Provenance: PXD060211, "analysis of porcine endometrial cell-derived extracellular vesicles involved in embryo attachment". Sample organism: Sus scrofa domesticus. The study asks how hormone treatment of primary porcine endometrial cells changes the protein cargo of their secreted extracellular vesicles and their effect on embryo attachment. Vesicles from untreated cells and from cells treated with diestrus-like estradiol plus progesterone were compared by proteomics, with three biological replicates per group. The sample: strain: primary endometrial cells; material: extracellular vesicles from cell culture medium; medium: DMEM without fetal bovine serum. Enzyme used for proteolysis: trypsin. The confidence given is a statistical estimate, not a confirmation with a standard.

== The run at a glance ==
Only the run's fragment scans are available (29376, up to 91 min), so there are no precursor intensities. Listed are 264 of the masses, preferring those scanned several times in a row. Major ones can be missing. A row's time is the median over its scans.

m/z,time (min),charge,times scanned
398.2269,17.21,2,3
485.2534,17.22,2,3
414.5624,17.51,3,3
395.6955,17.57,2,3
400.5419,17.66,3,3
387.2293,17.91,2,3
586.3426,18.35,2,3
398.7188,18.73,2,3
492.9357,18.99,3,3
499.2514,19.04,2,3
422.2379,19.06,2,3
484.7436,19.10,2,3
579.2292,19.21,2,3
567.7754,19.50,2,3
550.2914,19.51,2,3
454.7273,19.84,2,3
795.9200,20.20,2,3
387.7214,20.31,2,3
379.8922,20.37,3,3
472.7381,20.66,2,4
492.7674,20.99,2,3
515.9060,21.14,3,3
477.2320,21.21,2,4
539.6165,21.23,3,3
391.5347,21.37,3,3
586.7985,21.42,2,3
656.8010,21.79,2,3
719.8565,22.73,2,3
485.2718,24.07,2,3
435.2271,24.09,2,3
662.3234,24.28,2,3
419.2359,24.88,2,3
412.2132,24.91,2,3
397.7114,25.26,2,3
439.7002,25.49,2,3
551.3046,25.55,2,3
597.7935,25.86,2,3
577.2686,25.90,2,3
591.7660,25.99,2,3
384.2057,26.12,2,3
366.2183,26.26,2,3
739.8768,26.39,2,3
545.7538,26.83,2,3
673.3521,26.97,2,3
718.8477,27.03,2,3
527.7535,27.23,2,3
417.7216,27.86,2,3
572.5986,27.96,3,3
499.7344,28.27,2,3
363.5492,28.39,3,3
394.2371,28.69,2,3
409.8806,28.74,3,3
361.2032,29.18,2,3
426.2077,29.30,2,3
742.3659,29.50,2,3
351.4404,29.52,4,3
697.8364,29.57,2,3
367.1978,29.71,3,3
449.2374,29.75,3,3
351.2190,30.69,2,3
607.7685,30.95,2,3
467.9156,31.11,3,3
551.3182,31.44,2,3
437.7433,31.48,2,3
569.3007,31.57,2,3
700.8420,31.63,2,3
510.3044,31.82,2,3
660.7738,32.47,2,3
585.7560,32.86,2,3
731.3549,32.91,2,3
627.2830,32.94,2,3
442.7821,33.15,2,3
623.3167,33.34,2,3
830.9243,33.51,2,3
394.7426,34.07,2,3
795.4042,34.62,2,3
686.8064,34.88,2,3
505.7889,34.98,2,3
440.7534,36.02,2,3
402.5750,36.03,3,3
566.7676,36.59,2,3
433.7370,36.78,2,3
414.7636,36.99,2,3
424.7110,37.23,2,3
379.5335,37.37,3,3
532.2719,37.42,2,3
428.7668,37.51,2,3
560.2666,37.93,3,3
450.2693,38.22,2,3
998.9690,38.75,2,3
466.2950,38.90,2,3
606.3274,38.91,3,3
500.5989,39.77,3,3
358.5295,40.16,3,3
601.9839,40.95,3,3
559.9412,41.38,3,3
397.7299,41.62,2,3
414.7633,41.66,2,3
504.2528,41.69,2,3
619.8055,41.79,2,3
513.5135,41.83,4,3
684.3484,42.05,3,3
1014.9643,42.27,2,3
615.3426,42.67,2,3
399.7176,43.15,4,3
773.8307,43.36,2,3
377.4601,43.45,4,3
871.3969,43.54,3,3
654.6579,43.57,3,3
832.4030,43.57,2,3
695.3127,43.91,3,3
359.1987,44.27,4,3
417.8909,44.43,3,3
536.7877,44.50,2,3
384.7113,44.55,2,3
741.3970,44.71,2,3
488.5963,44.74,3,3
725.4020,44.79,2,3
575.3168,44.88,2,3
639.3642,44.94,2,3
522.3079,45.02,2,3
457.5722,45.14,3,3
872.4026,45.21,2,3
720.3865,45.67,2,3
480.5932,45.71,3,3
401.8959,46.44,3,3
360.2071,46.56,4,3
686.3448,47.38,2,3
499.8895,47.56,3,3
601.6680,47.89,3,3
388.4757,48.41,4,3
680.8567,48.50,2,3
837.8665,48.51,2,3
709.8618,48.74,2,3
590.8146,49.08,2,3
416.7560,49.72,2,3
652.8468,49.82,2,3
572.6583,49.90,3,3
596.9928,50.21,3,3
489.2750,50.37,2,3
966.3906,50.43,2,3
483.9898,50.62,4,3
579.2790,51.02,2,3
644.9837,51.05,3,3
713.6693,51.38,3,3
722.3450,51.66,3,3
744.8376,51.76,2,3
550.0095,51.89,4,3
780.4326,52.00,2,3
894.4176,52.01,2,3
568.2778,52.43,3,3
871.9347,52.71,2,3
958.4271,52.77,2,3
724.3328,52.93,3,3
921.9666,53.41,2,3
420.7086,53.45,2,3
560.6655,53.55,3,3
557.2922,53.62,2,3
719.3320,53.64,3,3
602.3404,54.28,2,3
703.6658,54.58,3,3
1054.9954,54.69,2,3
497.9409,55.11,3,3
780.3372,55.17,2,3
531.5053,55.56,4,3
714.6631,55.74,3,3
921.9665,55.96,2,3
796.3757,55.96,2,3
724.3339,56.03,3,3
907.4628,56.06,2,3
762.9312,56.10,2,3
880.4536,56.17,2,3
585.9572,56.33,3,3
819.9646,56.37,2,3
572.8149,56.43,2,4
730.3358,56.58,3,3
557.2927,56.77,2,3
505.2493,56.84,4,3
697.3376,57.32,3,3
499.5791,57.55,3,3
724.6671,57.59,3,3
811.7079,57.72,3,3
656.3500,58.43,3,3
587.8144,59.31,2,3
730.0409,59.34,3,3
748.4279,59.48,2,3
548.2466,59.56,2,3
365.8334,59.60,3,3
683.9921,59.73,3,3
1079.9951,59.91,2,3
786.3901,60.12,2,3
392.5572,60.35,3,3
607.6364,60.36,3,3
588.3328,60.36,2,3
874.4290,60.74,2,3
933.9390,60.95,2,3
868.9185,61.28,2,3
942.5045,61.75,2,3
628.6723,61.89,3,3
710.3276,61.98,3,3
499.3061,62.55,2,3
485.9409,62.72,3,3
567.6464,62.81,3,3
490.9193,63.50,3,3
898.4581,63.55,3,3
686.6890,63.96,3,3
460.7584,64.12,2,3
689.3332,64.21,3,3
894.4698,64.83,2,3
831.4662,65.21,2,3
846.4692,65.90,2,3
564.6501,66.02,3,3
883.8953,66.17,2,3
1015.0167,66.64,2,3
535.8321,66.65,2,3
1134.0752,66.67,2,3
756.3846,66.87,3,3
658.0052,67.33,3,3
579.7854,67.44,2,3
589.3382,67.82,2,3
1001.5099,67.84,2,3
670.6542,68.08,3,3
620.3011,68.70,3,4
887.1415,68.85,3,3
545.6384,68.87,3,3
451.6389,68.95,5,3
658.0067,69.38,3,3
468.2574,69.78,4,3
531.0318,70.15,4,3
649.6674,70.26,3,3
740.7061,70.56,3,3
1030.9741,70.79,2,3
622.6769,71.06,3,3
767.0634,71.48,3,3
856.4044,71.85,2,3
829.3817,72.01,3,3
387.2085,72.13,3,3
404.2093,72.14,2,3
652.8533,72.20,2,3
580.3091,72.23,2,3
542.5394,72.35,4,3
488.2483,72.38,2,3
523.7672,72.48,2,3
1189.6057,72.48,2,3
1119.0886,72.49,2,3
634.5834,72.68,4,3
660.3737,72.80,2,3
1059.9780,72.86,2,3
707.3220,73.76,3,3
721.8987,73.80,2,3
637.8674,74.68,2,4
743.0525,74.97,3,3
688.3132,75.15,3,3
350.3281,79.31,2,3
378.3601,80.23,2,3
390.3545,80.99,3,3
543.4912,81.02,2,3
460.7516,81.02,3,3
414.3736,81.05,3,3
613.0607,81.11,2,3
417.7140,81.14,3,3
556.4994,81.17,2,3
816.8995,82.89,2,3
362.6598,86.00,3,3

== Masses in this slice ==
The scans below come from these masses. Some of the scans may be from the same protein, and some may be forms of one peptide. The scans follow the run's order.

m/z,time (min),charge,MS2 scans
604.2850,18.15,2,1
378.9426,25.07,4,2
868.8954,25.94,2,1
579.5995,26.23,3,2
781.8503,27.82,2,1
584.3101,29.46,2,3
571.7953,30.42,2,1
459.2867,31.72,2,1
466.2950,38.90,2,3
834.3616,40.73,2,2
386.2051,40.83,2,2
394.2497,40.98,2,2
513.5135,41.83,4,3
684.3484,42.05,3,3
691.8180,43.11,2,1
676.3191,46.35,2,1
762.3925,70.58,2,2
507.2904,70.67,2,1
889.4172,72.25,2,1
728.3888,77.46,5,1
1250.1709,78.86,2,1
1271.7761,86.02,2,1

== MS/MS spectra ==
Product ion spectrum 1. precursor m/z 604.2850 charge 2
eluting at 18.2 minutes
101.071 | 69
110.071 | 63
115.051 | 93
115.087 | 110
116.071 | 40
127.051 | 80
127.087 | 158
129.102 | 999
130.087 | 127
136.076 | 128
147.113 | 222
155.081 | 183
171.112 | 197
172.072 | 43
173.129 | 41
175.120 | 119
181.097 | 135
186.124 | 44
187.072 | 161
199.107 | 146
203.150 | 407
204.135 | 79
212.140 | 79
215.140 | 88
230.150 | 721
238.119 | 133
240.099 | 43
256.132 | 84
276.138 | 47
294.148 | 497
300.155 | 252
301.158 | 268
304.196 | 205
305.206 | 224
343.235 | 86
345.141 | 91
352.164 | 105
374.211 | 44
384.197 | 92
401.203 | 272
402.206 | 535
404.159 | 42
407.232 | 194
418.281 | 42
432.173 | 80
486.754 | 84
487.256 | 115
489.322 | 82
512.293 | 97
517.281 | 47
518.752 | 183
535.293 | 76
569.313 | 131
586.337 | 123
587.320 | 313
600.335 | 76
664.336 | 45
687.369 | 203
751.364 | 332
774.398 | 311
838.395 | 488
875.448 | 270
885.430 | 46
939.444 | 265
Suggested sequence: GGGPTSSEQIM(+15.99)K [0.99]
Protein: a variant or close relative of Apoptosis regulator BAX (DHDH, A0A8D0XVH6)
Assigned peaks: 129.102 = y1-H2O, 230.150 = y2-CH4SO, 294.148 = y2, 838.395 = y7, 751.364 = y6, 774.398 = y7-CH4SO, 875.448 = y8-CH4SO, 939.444 = y8, 147.113 = y1, 687.369 = y6-CH4SO, 407.232 = y3, 518.752 = y9²⁺, 130.087 = y1-NH3, 352.164 = b5-H2O, 115.051 = b2, 345.141 = int SEQ, 343.235 = y3-CH4SO, 486.754 = y9-CH4SO²⁺, 432.173 = int SSEQ, 600.335 = y5-CH4SO, 535.293 = y4, 101.071 = imm(Q), 517.281 = y4-H2O, 276.138 = y2-H2O, 664.336 = y5, 172.072 = b3

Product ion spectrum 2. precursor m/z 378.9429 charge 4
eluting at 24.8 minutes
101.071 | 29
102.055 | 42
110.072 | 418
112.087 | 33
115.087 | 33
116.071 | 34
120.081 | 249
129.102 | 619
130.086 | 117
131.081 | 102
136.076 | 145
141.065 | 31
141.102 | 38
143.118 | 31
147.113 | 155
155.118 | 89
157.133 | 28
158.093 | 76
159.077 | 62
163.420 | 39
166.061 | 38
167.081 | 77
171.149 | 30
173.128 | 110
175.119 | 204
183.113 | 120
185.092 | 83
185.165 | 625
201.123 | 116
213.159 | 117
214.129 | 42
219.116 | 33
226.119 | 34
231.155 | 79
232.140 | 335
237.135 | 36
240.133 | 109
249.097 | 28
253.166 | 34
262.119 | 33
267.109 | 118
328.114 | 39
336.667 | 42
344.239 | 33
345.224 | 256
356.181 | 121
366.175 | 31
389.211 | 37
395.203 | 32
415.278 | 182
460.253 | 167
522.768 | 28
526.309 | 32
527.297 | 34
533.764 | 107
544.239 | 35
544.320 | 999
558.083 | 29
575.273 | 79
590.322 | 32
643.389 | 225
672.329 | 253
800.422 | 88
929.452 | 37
Suggested sequence: TM(+15.99)VVHEKPDDLGR [0.95]; or TVM(+15.99)VHEKPDDLGR [0.05]
Protein: Superoxide dismutase [Cu-Zn] (SOD1, P04178)
Assigned peaks (top candidate): 110.072 = imm(H), 232.140 = y2, 345.224 = y3, 672.329 = y6, 175.119 = y1, 460.253 = y4, 356.181 = y9³⁺, 533.764 = y9²⁺, 800.422 = y7, 185.092 = b2-CH4SO, 575.273 = y5, 158.093 = y1-NH3, 214.129 = y2-H2O, 102.055 = imm(E), 336.667 = y6²⁺, 328.114 = int PDD, 389.211 = y10³⁺, 929.452 = y8, 112.087 = imm(R-NH3), 395.203 = int HEK, 366.175 = int VHE

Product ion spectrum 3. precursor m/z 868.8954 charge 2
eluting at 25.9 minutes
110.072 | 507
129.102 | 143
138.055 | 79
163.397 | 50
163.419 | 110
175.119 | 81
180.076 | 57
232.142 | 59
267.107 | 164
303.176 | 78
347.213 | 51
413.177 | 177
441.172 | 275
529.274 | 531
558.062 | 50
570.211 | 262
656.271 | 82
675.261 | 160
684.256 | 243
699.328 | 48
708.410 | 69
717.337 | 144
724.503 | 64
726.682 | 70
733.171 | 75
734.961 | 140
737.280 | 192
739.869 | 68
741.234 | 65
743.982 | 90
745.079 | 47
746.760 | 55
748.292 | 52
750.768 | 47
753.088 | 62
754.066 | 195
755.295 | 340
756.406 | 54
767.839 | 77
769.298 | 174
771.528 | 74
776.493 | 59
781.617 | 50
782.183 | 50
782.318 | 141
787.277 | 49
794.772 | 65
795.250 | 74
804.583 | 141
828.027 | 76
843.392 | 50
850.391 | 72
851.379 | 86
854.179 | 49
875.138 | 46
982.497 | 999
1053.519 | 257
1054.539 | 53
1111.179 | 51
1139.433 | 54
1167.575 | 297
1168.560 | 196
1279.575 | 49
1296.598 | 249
Suggested sequence: SSEHENAPENIPEAGR [0.99]
Protein: PDZK1-interacting protein 1 (PDZK1IP1, A0A8D1PTS6)
Assigned peaks: 982.497 = y9, 529.274 = y5, 110.072 = imm(H), 755.295 = b7, 1167.575 = y11, 441.172 = b4, 570.211 = b5, 1053.519 = y10, 1296.598 = y12, 684.256 = b6, 737.280 = b7-H2O, 413.177 = a4, 267.107 = int EH, 717.337 = y13²⁺, 175.119 = y1, 303.176 = y3, 232.142 = y2, 756.406 = y7, 1279.575 = y12-NH3

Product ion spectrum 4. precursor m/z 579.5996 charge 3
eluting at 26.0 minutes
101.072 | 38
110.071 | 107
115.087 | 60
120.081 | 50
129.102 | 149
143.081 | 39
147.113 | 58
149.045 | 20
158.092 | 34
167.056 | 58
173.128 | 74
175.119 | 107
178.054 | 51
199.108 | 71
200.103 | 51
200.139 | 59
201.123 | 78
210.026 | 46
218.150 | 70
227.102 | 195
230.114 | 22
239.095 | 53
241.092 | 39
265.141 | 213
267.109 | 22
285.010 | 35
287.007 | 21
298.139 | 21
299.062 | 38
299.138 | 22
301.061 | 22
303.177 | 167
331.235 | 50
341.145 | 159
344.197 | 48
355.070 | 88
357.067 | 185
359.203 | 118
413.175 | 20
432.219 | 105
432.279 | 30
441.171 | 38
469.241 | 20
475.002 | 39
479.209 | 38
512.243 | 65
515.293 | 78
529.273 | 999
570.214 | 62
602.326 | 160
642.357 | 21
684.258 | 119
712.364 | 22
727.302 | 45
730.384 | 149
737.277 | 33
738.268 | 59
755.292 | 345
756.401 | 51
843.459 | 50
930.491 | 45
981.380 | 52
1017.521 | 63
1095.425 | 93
The same neutral mass as scan 3, in a different charge state and at about the same time. The peaks in common include scan 3's b4, b5, b6, b7, y1, y3, y5 and y7.
Suggested sequence: SSEHENAPENIPEAGR [0.99]
Protein: PDZK1-interacting protein 1 (PDZK1IP1, A0A8D1PTS6)
Assigned peaks: 529.273 = y5, 755.292 = b7, 265.141 = y5²⁺, 227.102 = int PE, 303.177 = y3, 341.145 = int PEN, 684.258 = b6, 110.071 = imm(H), 175.119 = y1, 432.219 = y4, 1095.425 = b10, 199.108 = int PE-CO, 512.243 = y5-NH3, 570.214 = b5, 738.268 = b7-NH3, 981.380 = b9, 756.401 = y7, 727.302 = a7, 441.171 = b4, 158.092 = y1-NH3, 737.277 = b7-H2O, 267.109 = int EH, 642.357 = y6, 298.139 = int APE, 413.175 = a4

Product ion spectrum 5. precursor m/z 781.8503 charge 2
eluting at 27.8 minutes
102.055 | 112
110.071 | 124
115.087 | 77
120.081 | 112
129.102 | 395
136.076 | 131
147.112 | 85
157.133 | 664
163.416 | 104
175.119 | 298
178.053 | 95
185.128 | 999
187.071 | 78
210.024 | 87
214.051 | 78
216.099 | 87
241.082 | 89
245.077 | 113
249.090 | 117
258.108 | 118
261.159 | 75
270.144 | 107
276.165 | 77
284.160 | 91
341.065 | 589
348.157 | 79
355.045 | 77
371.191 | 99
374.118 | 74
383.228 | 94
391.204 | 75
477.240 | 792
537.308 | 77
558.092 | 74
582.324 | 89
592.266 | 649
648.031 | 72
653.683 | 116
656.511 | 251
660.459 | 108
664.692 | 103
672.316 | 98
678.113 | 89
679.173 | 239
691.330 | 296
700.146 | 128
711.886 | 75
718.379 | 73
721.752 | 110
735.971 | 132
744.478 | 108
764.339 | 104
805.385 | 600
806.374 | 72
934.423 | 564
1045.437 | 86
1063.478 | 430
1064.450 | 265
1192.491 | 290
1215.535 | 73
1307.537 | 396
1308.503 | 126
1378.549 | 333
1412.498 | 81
Suggested sequence: LAADEEENVDSNTR [0.99]
Protein: Transferrin receptor protein 1 (TFRC, Q8HZV3)
Assigned peaks: 185.128 = b2, 477.240 = y4, 157.133 = a2, 592.266 = y5, 805.385 = y7, 934.423 = y8, 1063.478 = y9, 1307.537 = y11, 1378.549 = y12, 175.119 = y1, 691.330 = y6, 1192.491 = y10, 258.108 = int AAD, 245.077 = int DE, 102.055 = imm(E), 371.191 = b4, 216.099 = int NT, 1045.437 = y9-H2O, 187.071 = int AD, 276.165 = y2, 374.118 = int DEE

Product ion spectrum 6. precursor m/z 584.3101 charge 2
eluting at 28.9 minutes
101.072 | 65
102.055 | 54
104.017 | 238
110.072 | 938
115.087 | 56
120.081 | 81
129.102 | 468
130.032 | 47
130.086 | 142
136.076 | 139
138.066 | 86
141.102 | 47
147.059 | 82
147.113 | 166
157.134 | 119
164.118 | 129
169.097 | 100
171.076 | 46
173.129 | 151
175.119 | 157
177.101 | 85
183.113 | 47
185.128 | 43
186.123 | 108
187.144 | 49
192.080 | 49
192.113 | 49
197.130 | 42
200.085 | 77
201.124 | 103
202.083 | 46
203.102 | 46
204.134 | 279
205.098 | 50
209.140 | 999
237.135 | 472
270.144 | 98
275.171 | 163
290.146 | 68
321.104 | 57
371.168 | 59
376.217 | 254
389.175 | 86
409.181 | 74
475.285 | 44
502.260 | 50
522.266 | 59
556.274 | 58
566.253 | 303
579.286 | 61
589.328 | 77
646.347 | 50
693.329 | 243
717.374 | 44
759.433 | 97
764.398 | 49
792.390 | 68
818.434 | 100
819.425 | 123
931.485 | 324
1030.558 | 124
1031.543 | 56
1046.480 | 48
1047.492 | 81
Suggested sequence: HVGDLGNVTAGK [0.99]
Protein: Superoxide dismutase [Cu-Zn] (SOD1, P04178)
Assigned peaks: 209.140 = a2, 110.072 = imm(H), 237.135 = b2, 129.102 = y1-H2O, 931.485 = y10, 204.134 = y2, 376.217 = y4, 693.329 = b7, 147.113 = y1, 275.171 = y3, 173.129 = int VT-CO, 130.086 = y1-NH3, 1030.558 = y11, 186.123 = y2-H2O, 201.124 = int VT, 759.433 = y8, 589.328 = y6, 409.181 = b4, 792.390 = b8, 290.146 = b6²⁺, 579.286 = b6, 522.266 = b5, 646.347 = y7, 764.398 = a8, 183.113 = int VT-H2O, 475.285 = y5

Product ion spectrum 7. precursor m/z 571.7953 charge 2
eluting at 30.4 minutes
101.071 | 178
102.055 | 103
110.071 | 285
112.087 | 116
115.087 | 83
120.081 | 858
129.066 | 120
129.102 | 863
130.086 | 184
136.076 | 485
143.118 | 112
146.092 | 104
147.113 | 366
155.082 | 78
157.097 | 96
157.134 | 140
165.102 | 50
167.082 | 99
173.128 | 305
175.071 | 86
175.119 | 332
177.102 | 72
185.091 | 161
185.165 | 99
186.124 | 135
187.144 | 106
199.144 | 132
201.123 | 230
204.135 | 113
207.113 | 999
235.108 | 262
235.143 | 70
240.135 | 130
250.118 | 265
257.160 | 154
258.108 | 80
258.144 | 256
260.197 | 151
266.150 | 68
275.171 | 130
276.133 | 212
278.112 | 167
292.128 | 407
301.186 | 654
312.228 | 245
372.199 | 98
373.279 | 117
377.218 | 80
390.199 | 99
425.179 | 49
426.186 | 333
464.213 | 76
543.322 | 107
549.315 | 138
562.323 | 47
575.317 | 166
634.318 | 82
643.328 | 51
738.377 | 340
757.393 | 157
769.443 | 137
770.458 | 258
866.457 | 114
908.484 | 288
Suggested sequence: SFGLYGKDQK [0.99]
Protein: Glutathione S-transferase P (GSTP1, P80031)
Assigned peaks: 207.113 = a2, 129.102 = y1-H2O, 120.081 = imm(F), 136.076 = imm(Y), 292.128 = b3, 147.113 = y1, 738.377 = y6, 908.484 = y8, 235.108 = b2, 258.144 = y2-NH3, 130.086 = y1-NH3, 101.071 = imm(Q), 575.317 = y5, 257.160 = y2-H2O, 275.171 = y2, 390.199 = y3, 464.213 = int YGKD

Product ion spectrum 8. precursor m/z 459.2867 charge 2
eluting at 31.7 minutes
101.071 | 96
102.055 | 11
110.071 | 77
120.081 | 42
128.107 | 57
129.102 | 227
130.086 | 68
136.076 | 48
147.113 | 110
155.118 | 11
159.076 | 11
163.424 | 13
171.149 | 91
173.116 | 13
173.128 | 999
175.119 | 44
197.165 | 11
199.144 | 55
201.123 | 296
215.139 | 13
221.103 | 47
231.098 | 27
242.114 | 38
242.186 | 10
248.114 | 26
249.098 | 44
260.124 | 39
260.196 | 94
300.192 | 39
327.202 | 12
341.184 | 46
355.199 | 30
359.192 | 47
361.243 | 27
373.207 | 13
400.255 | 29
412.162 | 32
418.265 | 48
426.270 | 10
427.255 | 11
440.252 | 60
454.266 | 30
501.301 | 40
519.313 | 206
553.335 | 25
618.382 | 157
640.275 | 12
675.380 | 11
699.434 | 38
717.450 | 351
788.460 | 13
Suggested sequence: TVVVTGTIK [0.99]
Protein: a variant or close relative of Superoxide dismutase [Cu-Zn] (SOD1, P04178)
Assigned peaks: 173.128 = a2, 717.450 = y7, 201.123 = b2, 129.102 = y1-H2O, 519.313 = y5, 618.382 = y6, 147.113 = y1, 260.196 = y2, 171.149 = int VV-CO, 130.086 = y1-NH3, 199.144 = int VV, 418.265 = y4, 359.192 = int VTGT, 501.301 = y5-H2O, 300.192 = b3, 260.124 = int TGT, 242.114 = int TGT-H2O, 699.434 = y7-H2O, 400.255 = y4-H2O, 361.243 = y3, 373.207 = int TGTI, 215.139 = int TI, 159.076 = int TG, 242.186 = y2-H2O

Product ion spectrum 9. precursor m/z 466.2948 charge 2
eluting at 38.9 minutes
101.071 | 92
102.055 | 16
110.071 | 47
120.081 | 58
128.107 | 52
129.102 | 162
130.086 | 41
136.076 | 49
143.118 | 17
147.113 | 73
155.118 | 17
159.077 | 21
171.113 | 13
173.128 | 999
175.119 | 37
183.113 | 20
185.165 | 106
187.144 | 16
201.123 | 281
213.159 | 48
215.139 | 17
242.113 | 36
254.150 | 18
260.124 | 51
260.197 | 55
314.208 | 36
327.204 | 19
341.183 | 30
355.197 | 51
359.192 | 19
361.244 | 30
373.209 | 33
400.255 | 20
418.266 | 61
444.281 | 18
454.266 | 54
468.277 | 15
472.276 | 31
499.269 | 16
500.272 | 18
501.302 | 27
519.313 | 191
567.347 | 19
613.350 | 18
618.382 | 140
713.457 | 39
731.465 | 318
Suggested sequence: TVLVTGTIK [0.99]
Protein: Superoxide dismutase [Cu-Zn] (SOD1, P04178)
Assigned peaks: 173.128 = a2, 731.465 = y7, 201.123 = b2, 519.313 = y5, 129.102 = y1-H2O, 618.382 = y6, 185.165 = int VL-CO, 147.113 = y1, 418.266 = y4, 260.197 = y2, 260.124 = int TGT, 213.159 = int VL, 130.086 = y1-NH3, 713.457 = y7-H2O, 242.113 = int TGT-H2O, 314.208 = b3, 373.209 = int TGTI, 361.244 = y3, 501.302 = y5-H2O, 159.077 = int TG, 183.113 = b2-H2O, 400.255 = y4-H2O, 359.192 = int VTGT, 215.139 = int TI, 187.144 = int TI-CO

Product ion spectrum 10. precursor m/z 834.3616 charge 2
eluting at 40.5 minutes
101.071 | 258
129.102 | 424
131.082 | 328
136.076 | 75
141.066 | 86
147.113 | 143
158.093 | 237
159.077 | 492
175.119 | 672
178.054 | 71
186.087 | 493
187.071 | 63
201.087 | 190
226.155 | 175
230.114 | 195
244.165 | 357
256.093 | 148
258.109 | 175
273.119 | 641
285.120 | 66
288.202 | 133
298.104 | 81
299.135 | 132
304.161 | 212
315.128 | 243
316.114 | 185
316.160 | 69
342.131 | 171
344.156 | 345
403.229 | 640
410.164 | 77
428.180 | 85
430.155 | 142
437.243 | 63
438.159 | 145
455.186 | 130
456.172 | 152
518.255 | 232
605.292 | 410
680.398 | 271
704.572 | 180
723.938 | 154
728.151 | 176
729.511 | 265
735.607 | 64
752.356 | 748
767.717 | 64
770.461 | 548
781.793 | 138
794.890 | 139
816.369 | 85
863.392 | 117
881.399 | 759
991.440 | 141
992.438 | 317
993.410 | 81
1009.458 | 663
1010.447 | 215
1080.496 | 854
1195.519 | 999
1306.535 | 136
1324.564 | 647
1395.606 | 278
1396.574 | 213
Suggested sequence: SANAEDAQEFSDVER [0.99]
Protein: Protein S100-A14 (S100A14, F1SFV3)
Assigned peaks: 1195.519 = y10, 1080.496 = y9, 881.399 = y7, 752.356 = y6, 175.119 = y1, 1009.458 = y8, 1324.564 = y11, 273.119 = b3, 403.229 = y3, 186.087 = int AN, 159.077 = b2, 605.292 = y5, 344.156 = b4, 131.082 = a2, 992.438 = y8-NH3, 1395.606 = y12, 101.071 = imm(Q), 315.128 = int NAE, 158.093 = y1-NH3, 518.255 = y4, 304.161 = y2, 230.114 = int QE-CO, 201.087 = int AE, 316.114 = int AED, 258.109 = int QE, 456.172 = b5-NH3, 256.093 = b3-NH3, 430.155 = int NAED, 991.440 = y8-H2O, 455.186 = b5-H2O, 863.392 = y7-H2O, 141.066 = b2-H2O, 298.104 = int AED-H2O, 316.160 = a4, 187.071 = int DA

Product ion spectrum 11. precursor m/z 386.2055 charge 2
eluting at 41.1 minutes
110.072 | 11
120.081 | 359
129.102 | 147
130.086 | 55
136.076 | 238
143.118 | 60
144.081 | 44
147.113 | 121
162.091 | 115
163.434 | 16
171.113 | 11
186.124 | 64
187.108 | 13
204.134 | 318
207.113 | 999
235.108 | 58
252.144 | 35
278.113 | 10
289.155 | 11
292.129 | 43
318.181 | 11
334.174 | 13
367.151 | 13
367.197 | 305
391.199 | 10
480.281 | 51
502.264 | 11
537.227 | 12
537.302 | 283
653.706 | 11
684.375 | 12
Relative to scan 7, the neutral mass is about 371.18 Da lighter. The peaks in common include that scan's b2, b3 and y1. Shifted by that mass: that scan's y5 to 204.134 (y2 here), y6 to 367.197 (y3 here), y8 to 537.302 (y5 here).
Suggested sequence: SFGLYGK [0.99]
Protein: Glutathione S-transferase P (GSTP1, P80031)
Assigned peaks: 207.113 = a2, 120.081 = imm(F), 204.134 = y2, 367.197 = y3, 537.302 = y5, 136.076 = imm(Y), 129.102 = y1-H2O, 147.113 = y1, 186.124 = y2-H2O, 143.118 = int GL-CO, 235.108 = b2, 130.086 = y1-NH3, 480.281 = y4, 292.129 = b3, 334.174 = y6-NH3²⁺, 187.108 = y2-NH3, 684.375 = y6, 171.113 = int GL, 318.181 = int FGL, 391.199 = int GLYG

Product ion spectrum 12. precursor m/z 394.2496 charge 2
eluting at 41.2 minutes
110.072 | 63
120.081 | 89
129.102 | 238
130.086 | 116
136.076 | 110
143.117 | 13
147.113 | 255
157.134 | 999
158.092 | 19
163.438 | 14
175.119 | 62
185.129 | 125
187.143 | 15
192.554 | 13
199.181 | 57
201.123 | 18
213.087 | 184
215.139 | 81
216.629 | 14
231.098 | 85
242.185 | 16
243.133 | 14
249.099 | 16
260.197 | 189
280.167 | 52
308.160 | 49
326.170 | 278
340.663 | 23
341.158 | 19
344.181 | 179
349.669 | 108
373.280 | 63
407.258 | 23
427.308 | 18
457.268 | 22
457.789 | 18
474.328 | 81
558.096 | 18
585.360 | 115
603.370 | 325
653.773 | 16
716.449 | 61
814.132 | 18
Suggested sequence: AIETLIK [0.95]
Protein: Protein S100-A14 (S100A14, F1SFV3)
Assigned peaks: 157.134 = a2, 603.370 = y5, 326.170 = int IET-H2O, 147.113 = y1, 129.102 = y1-H2O, 260.197 = y2, 213.087 = int ET-H2O, 344.181 = int IET, 185.129 = b2, 130.086 = y1-NH3, 585.360 = y5-H2O, 231.098 = int ET, 474.328 = y4, 215.139 = int TL, 373.280 = y3, 716.449 = y6, 457.268 = int IETL, 242.185 = y2-H2O, 187.143 = int TL-CO, 243.133 = int IE

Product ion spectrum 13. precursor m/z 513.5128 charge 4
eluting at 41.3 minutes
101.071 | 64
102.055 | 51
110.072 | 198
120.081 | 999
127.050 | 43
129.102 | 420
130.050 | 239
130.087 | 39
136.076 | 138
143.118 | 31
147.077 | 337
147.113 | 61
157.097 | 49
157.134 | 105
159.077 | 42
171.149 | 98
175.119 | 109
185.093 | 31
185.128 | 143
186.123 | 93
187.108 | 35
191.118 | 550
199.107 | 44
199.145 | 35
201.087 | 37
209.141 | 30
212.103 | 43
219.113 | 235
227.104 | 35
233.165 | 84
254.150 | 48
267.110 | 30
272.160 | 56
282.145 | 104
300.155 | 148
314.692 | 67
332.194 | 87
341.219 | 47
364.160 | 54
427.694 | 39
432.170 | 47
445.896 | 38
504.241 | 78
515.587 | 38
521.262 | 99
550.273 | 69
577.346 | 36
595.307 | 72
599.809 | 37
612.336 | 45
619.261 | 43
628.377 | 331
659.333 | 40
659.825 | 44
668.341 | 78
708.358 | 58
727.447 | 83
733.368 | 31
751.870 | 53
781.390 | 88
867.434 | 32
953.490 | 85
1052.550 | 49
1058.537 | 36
Suggested sequence: AFLASPEHVNRP(+15.99)INGNGKN [0.25]; or AFLASPEH(+15.99)VNRPINGNGKN [0.05]
Protein: Glutathione S-transferase P (GSTP1, P80031), if the peptide is right
Assigned peaks (top candidate): 120.081 = imm(F), 191.118 = a2, 219.113 = b2, 110.072 = imm(H), 521.262 = y14³⁺, 781.390 = y14²⁺, 332.194 = b3, 668.341 = b12²⁺, 550.273 = y10²⁺, 272.160 = int LAS, 364.160 = int PEH, 102.055 = imm(E), 254.150 = int LAS-H2O, 659.825 = b12-NH3²⁺, 659.333 = b12-H2O²⁺, 445.896 = b12³⁺, 599.809 = y11²⁺, 867.434 = b16²⁺, 733.368 = int PEHVNR

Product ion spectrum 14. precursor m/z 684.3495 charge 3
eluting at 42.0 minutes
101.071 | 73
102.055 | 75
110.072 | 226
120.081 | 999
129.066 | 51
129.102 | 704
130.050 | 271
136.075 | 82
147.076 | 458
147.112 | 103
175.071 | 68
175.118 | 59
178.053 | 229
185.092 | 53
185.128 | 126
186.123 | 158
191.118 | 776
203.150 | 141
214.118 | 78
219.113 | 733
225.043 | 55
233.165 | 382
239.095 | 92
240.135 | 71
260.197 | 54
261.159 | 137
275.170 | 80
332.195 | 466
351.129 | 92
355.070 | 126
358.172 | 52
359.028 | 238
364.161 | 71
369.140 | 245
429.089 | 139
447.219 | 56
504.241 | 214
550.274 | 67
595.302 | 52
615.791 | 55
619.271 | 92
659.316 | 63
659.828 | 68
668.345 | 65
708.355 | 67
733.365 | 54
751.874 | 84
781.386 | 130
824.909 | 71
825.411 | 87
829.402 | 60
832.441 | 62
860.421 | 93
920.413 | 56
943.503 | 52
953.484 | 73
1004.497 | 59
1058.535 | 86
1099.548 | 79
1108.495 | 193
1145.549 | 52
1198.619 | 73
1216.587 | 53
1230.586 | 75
Suggested sequence: AFLASPEHVNRP(+15.99)INGNGKN [0.35]
Protein: Glutathione S-transferase P (GSTP1, P80031), if the peptide is right
Assigned peaks: 120.081 = imm(F), 191.118 = a2, 219.113 = b2, 332.195 = b3, 110.072 = imm(H), 186.123 = int GK, 261.159 = y2, 781.386 = y14²⁺, 185.128 = int LA, 860.421 = y16²⁺, 825.411 = y15²⁺ iso1, 1099.548 = y10, 214.118 = int VN, 102.055 = imm(E), 1198.619 = y11, 364.161 = int PEH, 824.909 = y15²⁺, 659.828 = b12-NH3²⁺, 550.274 = y10²⁺, 668.345 = b12²⁺, 829.402 = y8, 733.365 = int PEHVNR, 185.092 = int SP

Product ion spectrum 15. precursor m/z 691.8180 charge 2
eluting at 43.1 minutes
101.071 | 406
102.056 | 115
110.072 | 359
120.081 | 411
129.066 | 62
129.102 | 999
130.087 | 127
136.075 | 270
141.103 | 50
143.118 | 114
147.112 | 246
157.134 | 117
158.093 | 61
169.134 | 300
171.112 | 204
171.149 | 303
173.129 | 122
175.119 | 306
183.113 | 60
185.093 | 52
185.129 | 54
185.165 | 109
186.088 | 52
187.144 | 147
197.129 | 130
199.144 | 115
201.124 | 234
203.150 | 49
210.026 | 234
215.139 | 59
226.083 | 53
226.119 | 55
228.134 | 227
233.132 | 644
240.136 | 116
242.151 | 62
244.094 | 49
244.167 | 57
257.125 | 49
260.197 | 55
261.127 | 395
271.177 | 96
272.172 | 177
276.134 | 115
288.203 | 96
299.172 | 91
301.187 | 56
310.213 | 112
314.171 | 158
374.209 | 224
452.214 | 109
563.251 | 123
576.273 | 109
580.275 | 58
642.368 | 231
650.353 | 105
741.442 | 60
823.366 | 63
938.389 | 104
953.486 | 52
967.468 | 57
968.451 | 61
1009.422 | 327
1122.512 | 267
Suggested sequence: M(+15.99)LLADQDQSW(+31.99)K [0.90]
Protein: Glutathione S-transferase P (GSTP1, P80031)
Assigned peaks: 129.102 = y1-H2O, 233.132 = a2, 101.071 = imm(Q), 261.127 = b2, 1009.422 = y8, 1122.512 = y9, 147.112 = y1, 374.209 = b3, 197.129 = b2-CH4SO, 130.087 = y1-NH3, 563.251 = y4-NH3, 310.213 = b3-CH4SO, 452.214 = y3, 938.389 = y7, 823.366 = y6, 580.275 = y4

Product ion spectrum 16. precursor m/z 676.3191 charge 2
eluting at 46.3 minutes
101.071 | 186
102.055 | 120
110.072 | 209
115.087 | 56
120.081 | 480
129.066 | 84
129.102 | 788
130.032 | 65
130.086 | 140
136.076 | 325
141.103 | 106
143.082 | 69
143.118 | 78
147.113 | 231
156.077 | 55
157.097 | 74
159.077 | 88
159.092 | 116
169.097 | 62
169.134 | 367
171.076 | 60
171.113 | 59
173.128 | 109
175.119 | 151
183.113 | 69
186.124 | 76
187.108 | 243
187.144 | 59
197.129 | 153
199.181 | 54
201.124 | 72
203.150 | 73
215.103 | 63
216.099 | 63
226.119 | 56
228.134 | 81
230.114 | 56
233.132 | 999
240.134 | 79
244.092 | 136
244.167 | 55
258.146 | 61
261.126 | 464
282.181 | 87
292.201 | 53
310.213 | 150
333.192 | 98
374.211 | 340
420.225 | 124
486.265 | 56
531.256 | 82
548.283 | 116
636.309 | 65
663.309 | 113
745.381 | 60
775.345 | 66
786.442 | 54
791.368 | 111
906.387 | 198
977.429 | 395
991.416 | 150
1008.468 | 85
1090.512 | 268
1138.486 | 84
Suggested sequence: M(+15.99)LLADQDQSWK with an M+1 precursor [0.90]
Protein: Glutathione S-transferase P (GSTP1, P80031)
Assigned peaks: 233.132 = a2, 129.102 = y1-H2O, 261.126 = b2, 977.429 = y8, 374.211 = b3, 1090.512 = y9, 147.113 = y1, 906.387 = y7, 101.071 = imm(Q), 197.129 = b2-CH4SO, 310.213 = b3-CH4SO, 130.086 = y1-NH3, 420.225 = y3, 548.283 = y4, 159.092 = imm(W), 663.309 = y5, 791.368 = y6, 333.192 = y2, 531.256 = y4-NH3

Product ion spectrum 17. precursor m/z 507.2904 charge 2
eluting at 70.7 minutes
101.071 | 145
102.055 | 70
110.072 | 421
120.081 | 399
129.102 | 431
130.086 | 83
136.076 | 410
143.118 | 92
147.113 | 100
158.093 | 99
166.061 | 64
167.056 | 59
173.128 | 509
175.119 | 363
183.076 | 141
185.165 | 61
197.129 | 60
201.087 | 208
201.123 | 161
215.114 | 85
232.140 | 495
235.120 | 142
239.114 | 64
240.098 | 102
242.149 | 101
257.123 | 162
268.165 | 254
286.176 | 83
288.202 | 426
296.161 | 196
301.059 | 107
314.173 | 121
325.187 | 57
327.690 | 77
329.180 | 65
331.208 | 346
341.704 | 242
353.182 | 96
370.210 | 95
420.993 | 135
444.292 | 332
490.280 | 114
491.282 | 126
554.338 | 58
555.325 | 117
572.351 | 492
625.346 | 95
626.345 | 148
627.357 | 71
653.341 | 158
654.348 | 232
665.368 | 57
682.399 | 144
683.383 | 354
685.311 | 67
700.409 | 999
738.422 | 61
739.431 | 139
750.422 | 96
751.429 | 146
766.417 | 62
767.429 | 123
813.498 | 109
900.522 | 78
Suggested sequence: (+42.01)-ASIQQLVGR [0.99]
Protein: Cytosolic fatty-acid binding proteins domain-containing protein (A0A8D0WWD7)
Assigned peaks: 700.409 = y6, 232.140 = y2, 572.351 = y5, 175.119 = y1, 331.208 = y3, 444.292 = y4, 201.087 = b2, 296.161 = b3-H2O, 101.071 = imm(Q), 183.076 = b2-H2O, 314.173 = b3, 555.325 = y5-NH3, 813.498 = y7, 158.093 = y1-NH3, 370.210 = int IQQ, 215.114 = y2-NH3, 286.176 = a3, 900.522 = y8, 329.180 = int SIQ, 665.368 = b6-H2O

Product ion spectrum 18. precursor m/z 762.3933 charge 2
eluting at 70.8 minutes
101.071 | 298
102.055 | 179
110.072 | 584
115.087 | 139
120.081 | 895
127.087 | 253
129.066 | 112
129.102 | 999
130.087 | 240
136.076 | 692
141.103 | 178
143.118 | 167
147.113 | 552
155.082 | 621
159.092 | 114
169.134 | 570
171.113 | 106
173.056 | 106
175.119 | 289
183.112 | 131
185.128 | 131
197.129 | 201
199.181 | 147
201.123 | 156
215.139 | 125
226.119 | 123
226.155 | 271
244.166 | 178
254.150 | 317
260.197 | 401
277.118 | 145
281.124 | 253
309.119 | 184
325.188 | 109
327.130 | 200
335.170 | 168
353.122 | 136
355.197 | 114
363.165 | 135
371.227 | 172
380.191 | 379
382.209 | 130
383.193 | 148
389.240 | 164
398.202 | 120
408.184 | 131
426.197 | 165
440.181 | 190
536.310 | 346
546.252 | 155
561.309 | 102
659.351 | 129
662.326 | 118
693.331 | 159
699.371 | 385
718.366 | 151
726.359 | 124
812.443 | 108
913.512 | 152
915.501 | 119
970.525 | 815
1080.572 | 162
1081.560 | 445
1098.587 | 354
Suggested sequence: GDGPVQGTIYFELK [0.99]
Protein: Superoxide dismutase [Cu-Zn] (SOD1, P04178)
Assigned peaks: 129.102 = y1-H2O, 120.081 = imm(F), 970.525 = y8, 136.076 = imm(Y), 155.082 = int GP, 169.134 = int PV-CO, 147.113 = y1, 1081.560 = y9-NH3, 260.197 = y2, 699.371 = y5, 1098.587 = y9, 536.310 = y4, 254.150 = int GPV, 101.071 = imm(Q), 127.087 = int GP-CO, 130.087 = y1-NH3, 197.129 = int PV, 327.130 = b4, 440.181 = int YFE, 309.119 = b4-H2O, 102.055 = imm(E), 371.227 = y3-H2O, 426.197 = b5, 389.240 = y3, 1080.572 = y9-H2O, 913.512 = y7, 277.118 = int FE, 408.184 = b5-H2O, 382.209 = int GPVQ, 215.139 = int TI, 398.202 = a5, 325.188 = int PVQ, 173.056 = b2

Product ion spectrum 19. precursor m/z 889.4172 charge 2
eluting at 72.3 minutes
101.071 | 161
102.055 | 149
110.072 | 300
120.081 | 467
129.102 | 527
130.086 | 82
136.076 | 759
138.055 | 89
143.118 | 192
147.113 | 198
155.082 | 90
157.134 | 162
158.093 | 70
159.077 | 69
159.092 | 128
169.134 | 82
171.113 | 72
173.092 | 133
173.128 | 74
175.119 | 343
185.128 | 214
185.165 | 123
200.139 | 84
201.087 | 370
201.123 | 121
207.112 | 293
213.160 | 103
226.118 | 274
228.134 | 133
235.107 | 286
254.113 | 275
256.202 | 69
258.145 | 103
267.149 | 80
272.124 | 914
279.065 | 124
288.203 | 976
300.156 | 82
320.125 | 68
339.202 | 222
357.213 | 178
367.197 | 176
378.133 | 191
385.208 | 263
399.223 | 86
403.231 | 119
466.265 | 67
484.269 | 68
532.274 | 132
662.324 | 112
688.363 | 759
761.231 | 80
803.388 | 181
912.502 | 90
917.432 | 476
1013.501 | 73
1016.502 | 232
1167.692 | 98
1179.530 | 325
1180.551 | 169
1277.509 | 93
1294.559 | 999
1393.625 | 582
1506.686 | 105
Suggested sequence: EAALVDM(+31.99)VNDGVEDLR [0.90]
Protein: Glutathione S-transferase P (GSTP1, P80031)
Assigned peaks: 1294.559 = y11, 288.203 = y2, 272.124 = b3, 688.363 = y6, 1393.625 = y12, 917.432 = y8, 201.087 = b2, 175.119 = y1, 1179.530 = y10, 254.113 = b3-H2O, 385.208 = b4, 1016.502 = y9, 185.128 = int AL, 378.133 = int VDM(+31.99), 803.388 = y7, 357.213 = a4, 367.197 = b4-H2O, 157.134 = int AL-CO, 102.055 = a1, 173.092 = a2, 532.274 = y4, 279.065 = int DM(+31.99), 185.165 = int LV-CO, 403.231 = y3, 213.160 = int LV, 399.223 = int ALVD, 158.093 = y1-NH3, 466.265 = b5-H2O

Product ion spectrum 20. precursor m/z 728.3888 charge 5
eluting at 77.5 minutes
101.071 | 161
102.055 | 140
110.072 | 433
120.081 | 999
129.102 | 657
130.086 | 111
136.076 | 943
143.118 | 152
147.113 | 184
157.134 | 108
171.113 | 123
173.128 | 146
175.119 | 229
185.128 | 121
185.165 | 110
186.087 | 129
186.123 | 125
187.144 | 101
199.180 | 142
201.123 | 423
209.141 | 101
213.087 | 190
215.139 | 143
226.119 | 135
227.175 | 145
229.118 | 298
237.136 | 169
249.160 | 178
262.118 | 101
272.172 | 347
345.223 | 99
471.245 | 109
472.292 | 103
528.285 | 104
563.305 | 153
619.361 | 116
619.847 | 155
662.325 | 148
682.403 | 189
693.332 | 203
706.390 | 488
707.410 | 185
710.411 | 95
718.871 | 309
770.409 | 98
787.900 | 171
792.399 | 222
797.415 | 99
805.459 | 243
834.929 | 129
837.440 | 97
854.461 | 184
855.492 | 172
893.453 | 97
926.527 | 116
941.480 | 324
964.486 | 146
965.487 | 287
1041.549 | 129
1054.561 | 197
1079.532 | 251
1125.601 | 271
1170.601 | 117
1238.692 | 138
Suggested sequence: HVGDLGNVTAGKDGVATVYIEDSVIALSGDHSIIGR with an M+2 precursor [0.90]
Protein: Superoxide dismutase [Cu-Zn] (SOD1, P04178)
Assigned peaks: 136.076 = imm(Y), 110.072 = imm(H), 941.480 = y9, 965.487 = b10 iso1, 1125.601 = y11, 175.119 = y1, 792.399 = b8, 693.332 = b7, 1054.561 = y10, 682.403 = y6, 787.900 = b17-H2O²⁺, 237.136 = b2, 619.847 = y12²⁺, 563.305 = y11²⁺, 964.486 = b10, 102.055 = imm(E), 1238.692 = y12, 834.929 = y16²⁺, 471.245 = y9²⁺, 209.141 = a2, 345.223 = y3, 770.409 = y15²⁺, 837.440 = b18-H2O²⁺, 893.453 = b9

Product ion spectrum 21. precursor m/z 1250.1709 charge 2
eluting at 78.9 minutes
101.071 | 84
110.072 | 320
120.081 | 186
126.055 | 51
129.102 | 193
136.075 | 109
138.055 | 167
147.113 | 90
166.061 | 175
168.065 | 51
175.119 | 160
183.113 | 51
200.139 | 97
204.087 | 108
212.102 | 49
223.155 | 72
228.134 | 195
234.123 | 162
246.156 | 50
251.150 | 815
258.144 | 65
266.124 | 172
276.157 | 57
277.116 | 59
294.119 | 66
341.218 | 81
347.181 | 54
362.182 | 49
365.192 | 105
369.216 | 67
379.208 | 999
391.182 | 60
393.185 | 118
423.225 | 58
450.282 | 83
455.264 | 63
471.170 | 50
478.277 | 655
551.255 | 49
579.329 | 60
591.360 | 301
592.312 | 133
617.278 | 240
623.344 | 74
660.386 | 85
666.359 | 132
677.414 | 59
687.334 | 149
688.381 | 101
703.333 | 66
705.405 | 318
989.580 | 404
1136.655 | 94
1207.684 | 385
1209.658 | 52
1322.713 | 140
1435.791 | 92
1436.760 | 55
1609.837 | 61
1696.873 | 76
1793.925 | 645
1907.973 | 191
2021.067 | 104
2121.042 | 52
Suggested sequence: IHQVLNPSC[+71.0371]LDAFPLLSAYVAR with an M+1 precursor [0.90]
Protein: Glutathione S-transferase P (GSTP1, P80031)
Assigned peaks: 379.208 = b3, 251.150 = b2, 478.277 = b4, 1793.925 = y16, 989.580 = y9, 1207.684 = y11, 110.072 = imm(H), 705.405 = b6, 591.360 = b5, 228.134 = int QV, 1907.973 = y17, 120.081 = imm(F), 266.124 = int HQ, 175.119 = y1, 1322.713 = y12, 666.359 = y6, 136.075 = imm(Y), 365.192 = int HQV, 2021.067 = y18, 688.381 = b6-NH3, 200.139 = int QV-CO, 1136.655 = y10, 1435.791 = y13, 101.071 = imm(Q), 450.282 = a4, 341.218 = int QVL, 1696.873 = y15, 223.155 = a2, 455.264 = int QVLN, 1609.837 = y14, 579.329 = y5, 677.414 = a6, 246.156 = y2, 212.102 = int NP, 362.182 = b3-NH3

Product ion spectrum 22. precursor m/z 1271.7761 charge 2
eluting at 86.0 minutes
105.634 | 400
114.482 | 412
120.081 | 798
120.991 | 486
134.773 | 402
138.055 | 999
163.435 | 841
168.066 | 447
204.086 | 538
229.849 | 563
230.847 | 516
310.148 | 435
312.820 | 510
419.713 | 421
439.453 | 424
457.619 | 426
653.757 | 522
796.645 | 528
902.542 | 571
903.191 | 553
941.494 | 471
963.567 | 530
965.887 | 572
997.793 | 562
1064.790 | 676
Suggested sequence: none found

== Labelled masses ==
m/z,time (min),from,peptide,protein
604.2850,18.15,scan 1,GGGPTSSEQIM(+15.99)K,a variant or close relative of DHDH
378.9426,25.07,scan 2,TM(+15.99)VVHEKPDDLGR,SOD1
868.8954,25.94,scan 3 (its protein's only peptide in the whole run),SSEHENAPENIPEAGR,PDZK1IP1 (rests on one peptide)
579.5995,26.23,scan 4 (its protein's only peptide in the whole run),SSEHENAPENIPEAGR,PDZK1IP1 (rests on one peptide)
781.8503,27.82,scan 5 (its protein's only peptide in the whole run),LAADEEENVDSNTR,TFRC (rests on one peptide)
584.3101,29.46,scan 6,HVGDLGNVTAGK,SOD1
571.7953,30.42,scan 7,SFGLYGKDQK,GSTP1
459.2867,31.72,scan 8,TVVVTGTIK,a variant or close relative of SOD1
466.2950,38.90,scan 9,TVLVTGTIK,SOD1
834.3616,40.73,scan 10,SANAEDAQEFSDVER,S100A14
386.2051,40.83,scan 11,SFGLYGK,GSTP1
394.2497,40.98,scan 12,AIETLIK,S100A14
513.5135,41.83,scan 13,AFLASPEHVNRP(+15.99)INGNGKN (only a guess),"GSTP1, if the peptide is right"
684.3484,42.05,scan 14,AFLASPEHVNRP(+15.99)INGNGKN (only a guess),"GSTP1, if the peptide is right"
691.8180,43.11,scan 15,M(+15.99)LLADQDQSW(+31.99)K,GSTP1
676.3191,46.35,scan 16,M(+15.99)LLADQDQSWK with an M+1 precursor,GSTP1
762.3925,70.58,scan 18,GDGPVQGTIYFELK,SOD1
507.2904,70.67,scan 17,(+42.01)-ASIQQLVGR,Cytosolic fatty-acid binding proteins domain-containing protein (A0A8D0WWD7)
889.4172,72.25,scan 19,EAALVDM(+31.99)VNDGVEDLR,GSTP1
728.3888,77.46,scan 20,HVGDLGNVTAGKDGVATVYIEDSVIALSGDHSIIGR with an M+2 precursor,SOD1
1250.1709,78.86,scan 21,IHQVLNPSC[+71.0371]LDAFPLLSAYVAR with an M+1 precursor,GSTP1
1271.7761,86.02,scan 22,unlabelled,-

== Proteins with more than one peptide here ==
- Scans 2, 6, 8, 9, 18 and 20: 6 peptides of Superoxide dismutase [Cu-Zn] (SOD1, P04178) or of its close relatives.
- Scans 7, 11, 15, 16, 19 and 21: 5 peptides of Glutathione S-transferase P (GSTP1, P80031). These scans cover residues 19-29, 73-98 and 159-180 of its 207 residues. Scans 13 and 14 may belong here too.
- Scans 10 and 12: 2 peptides of Protein S100-A14 (S100A14, F1SFV3). These scans cover residues 6-27 of its 104 residues.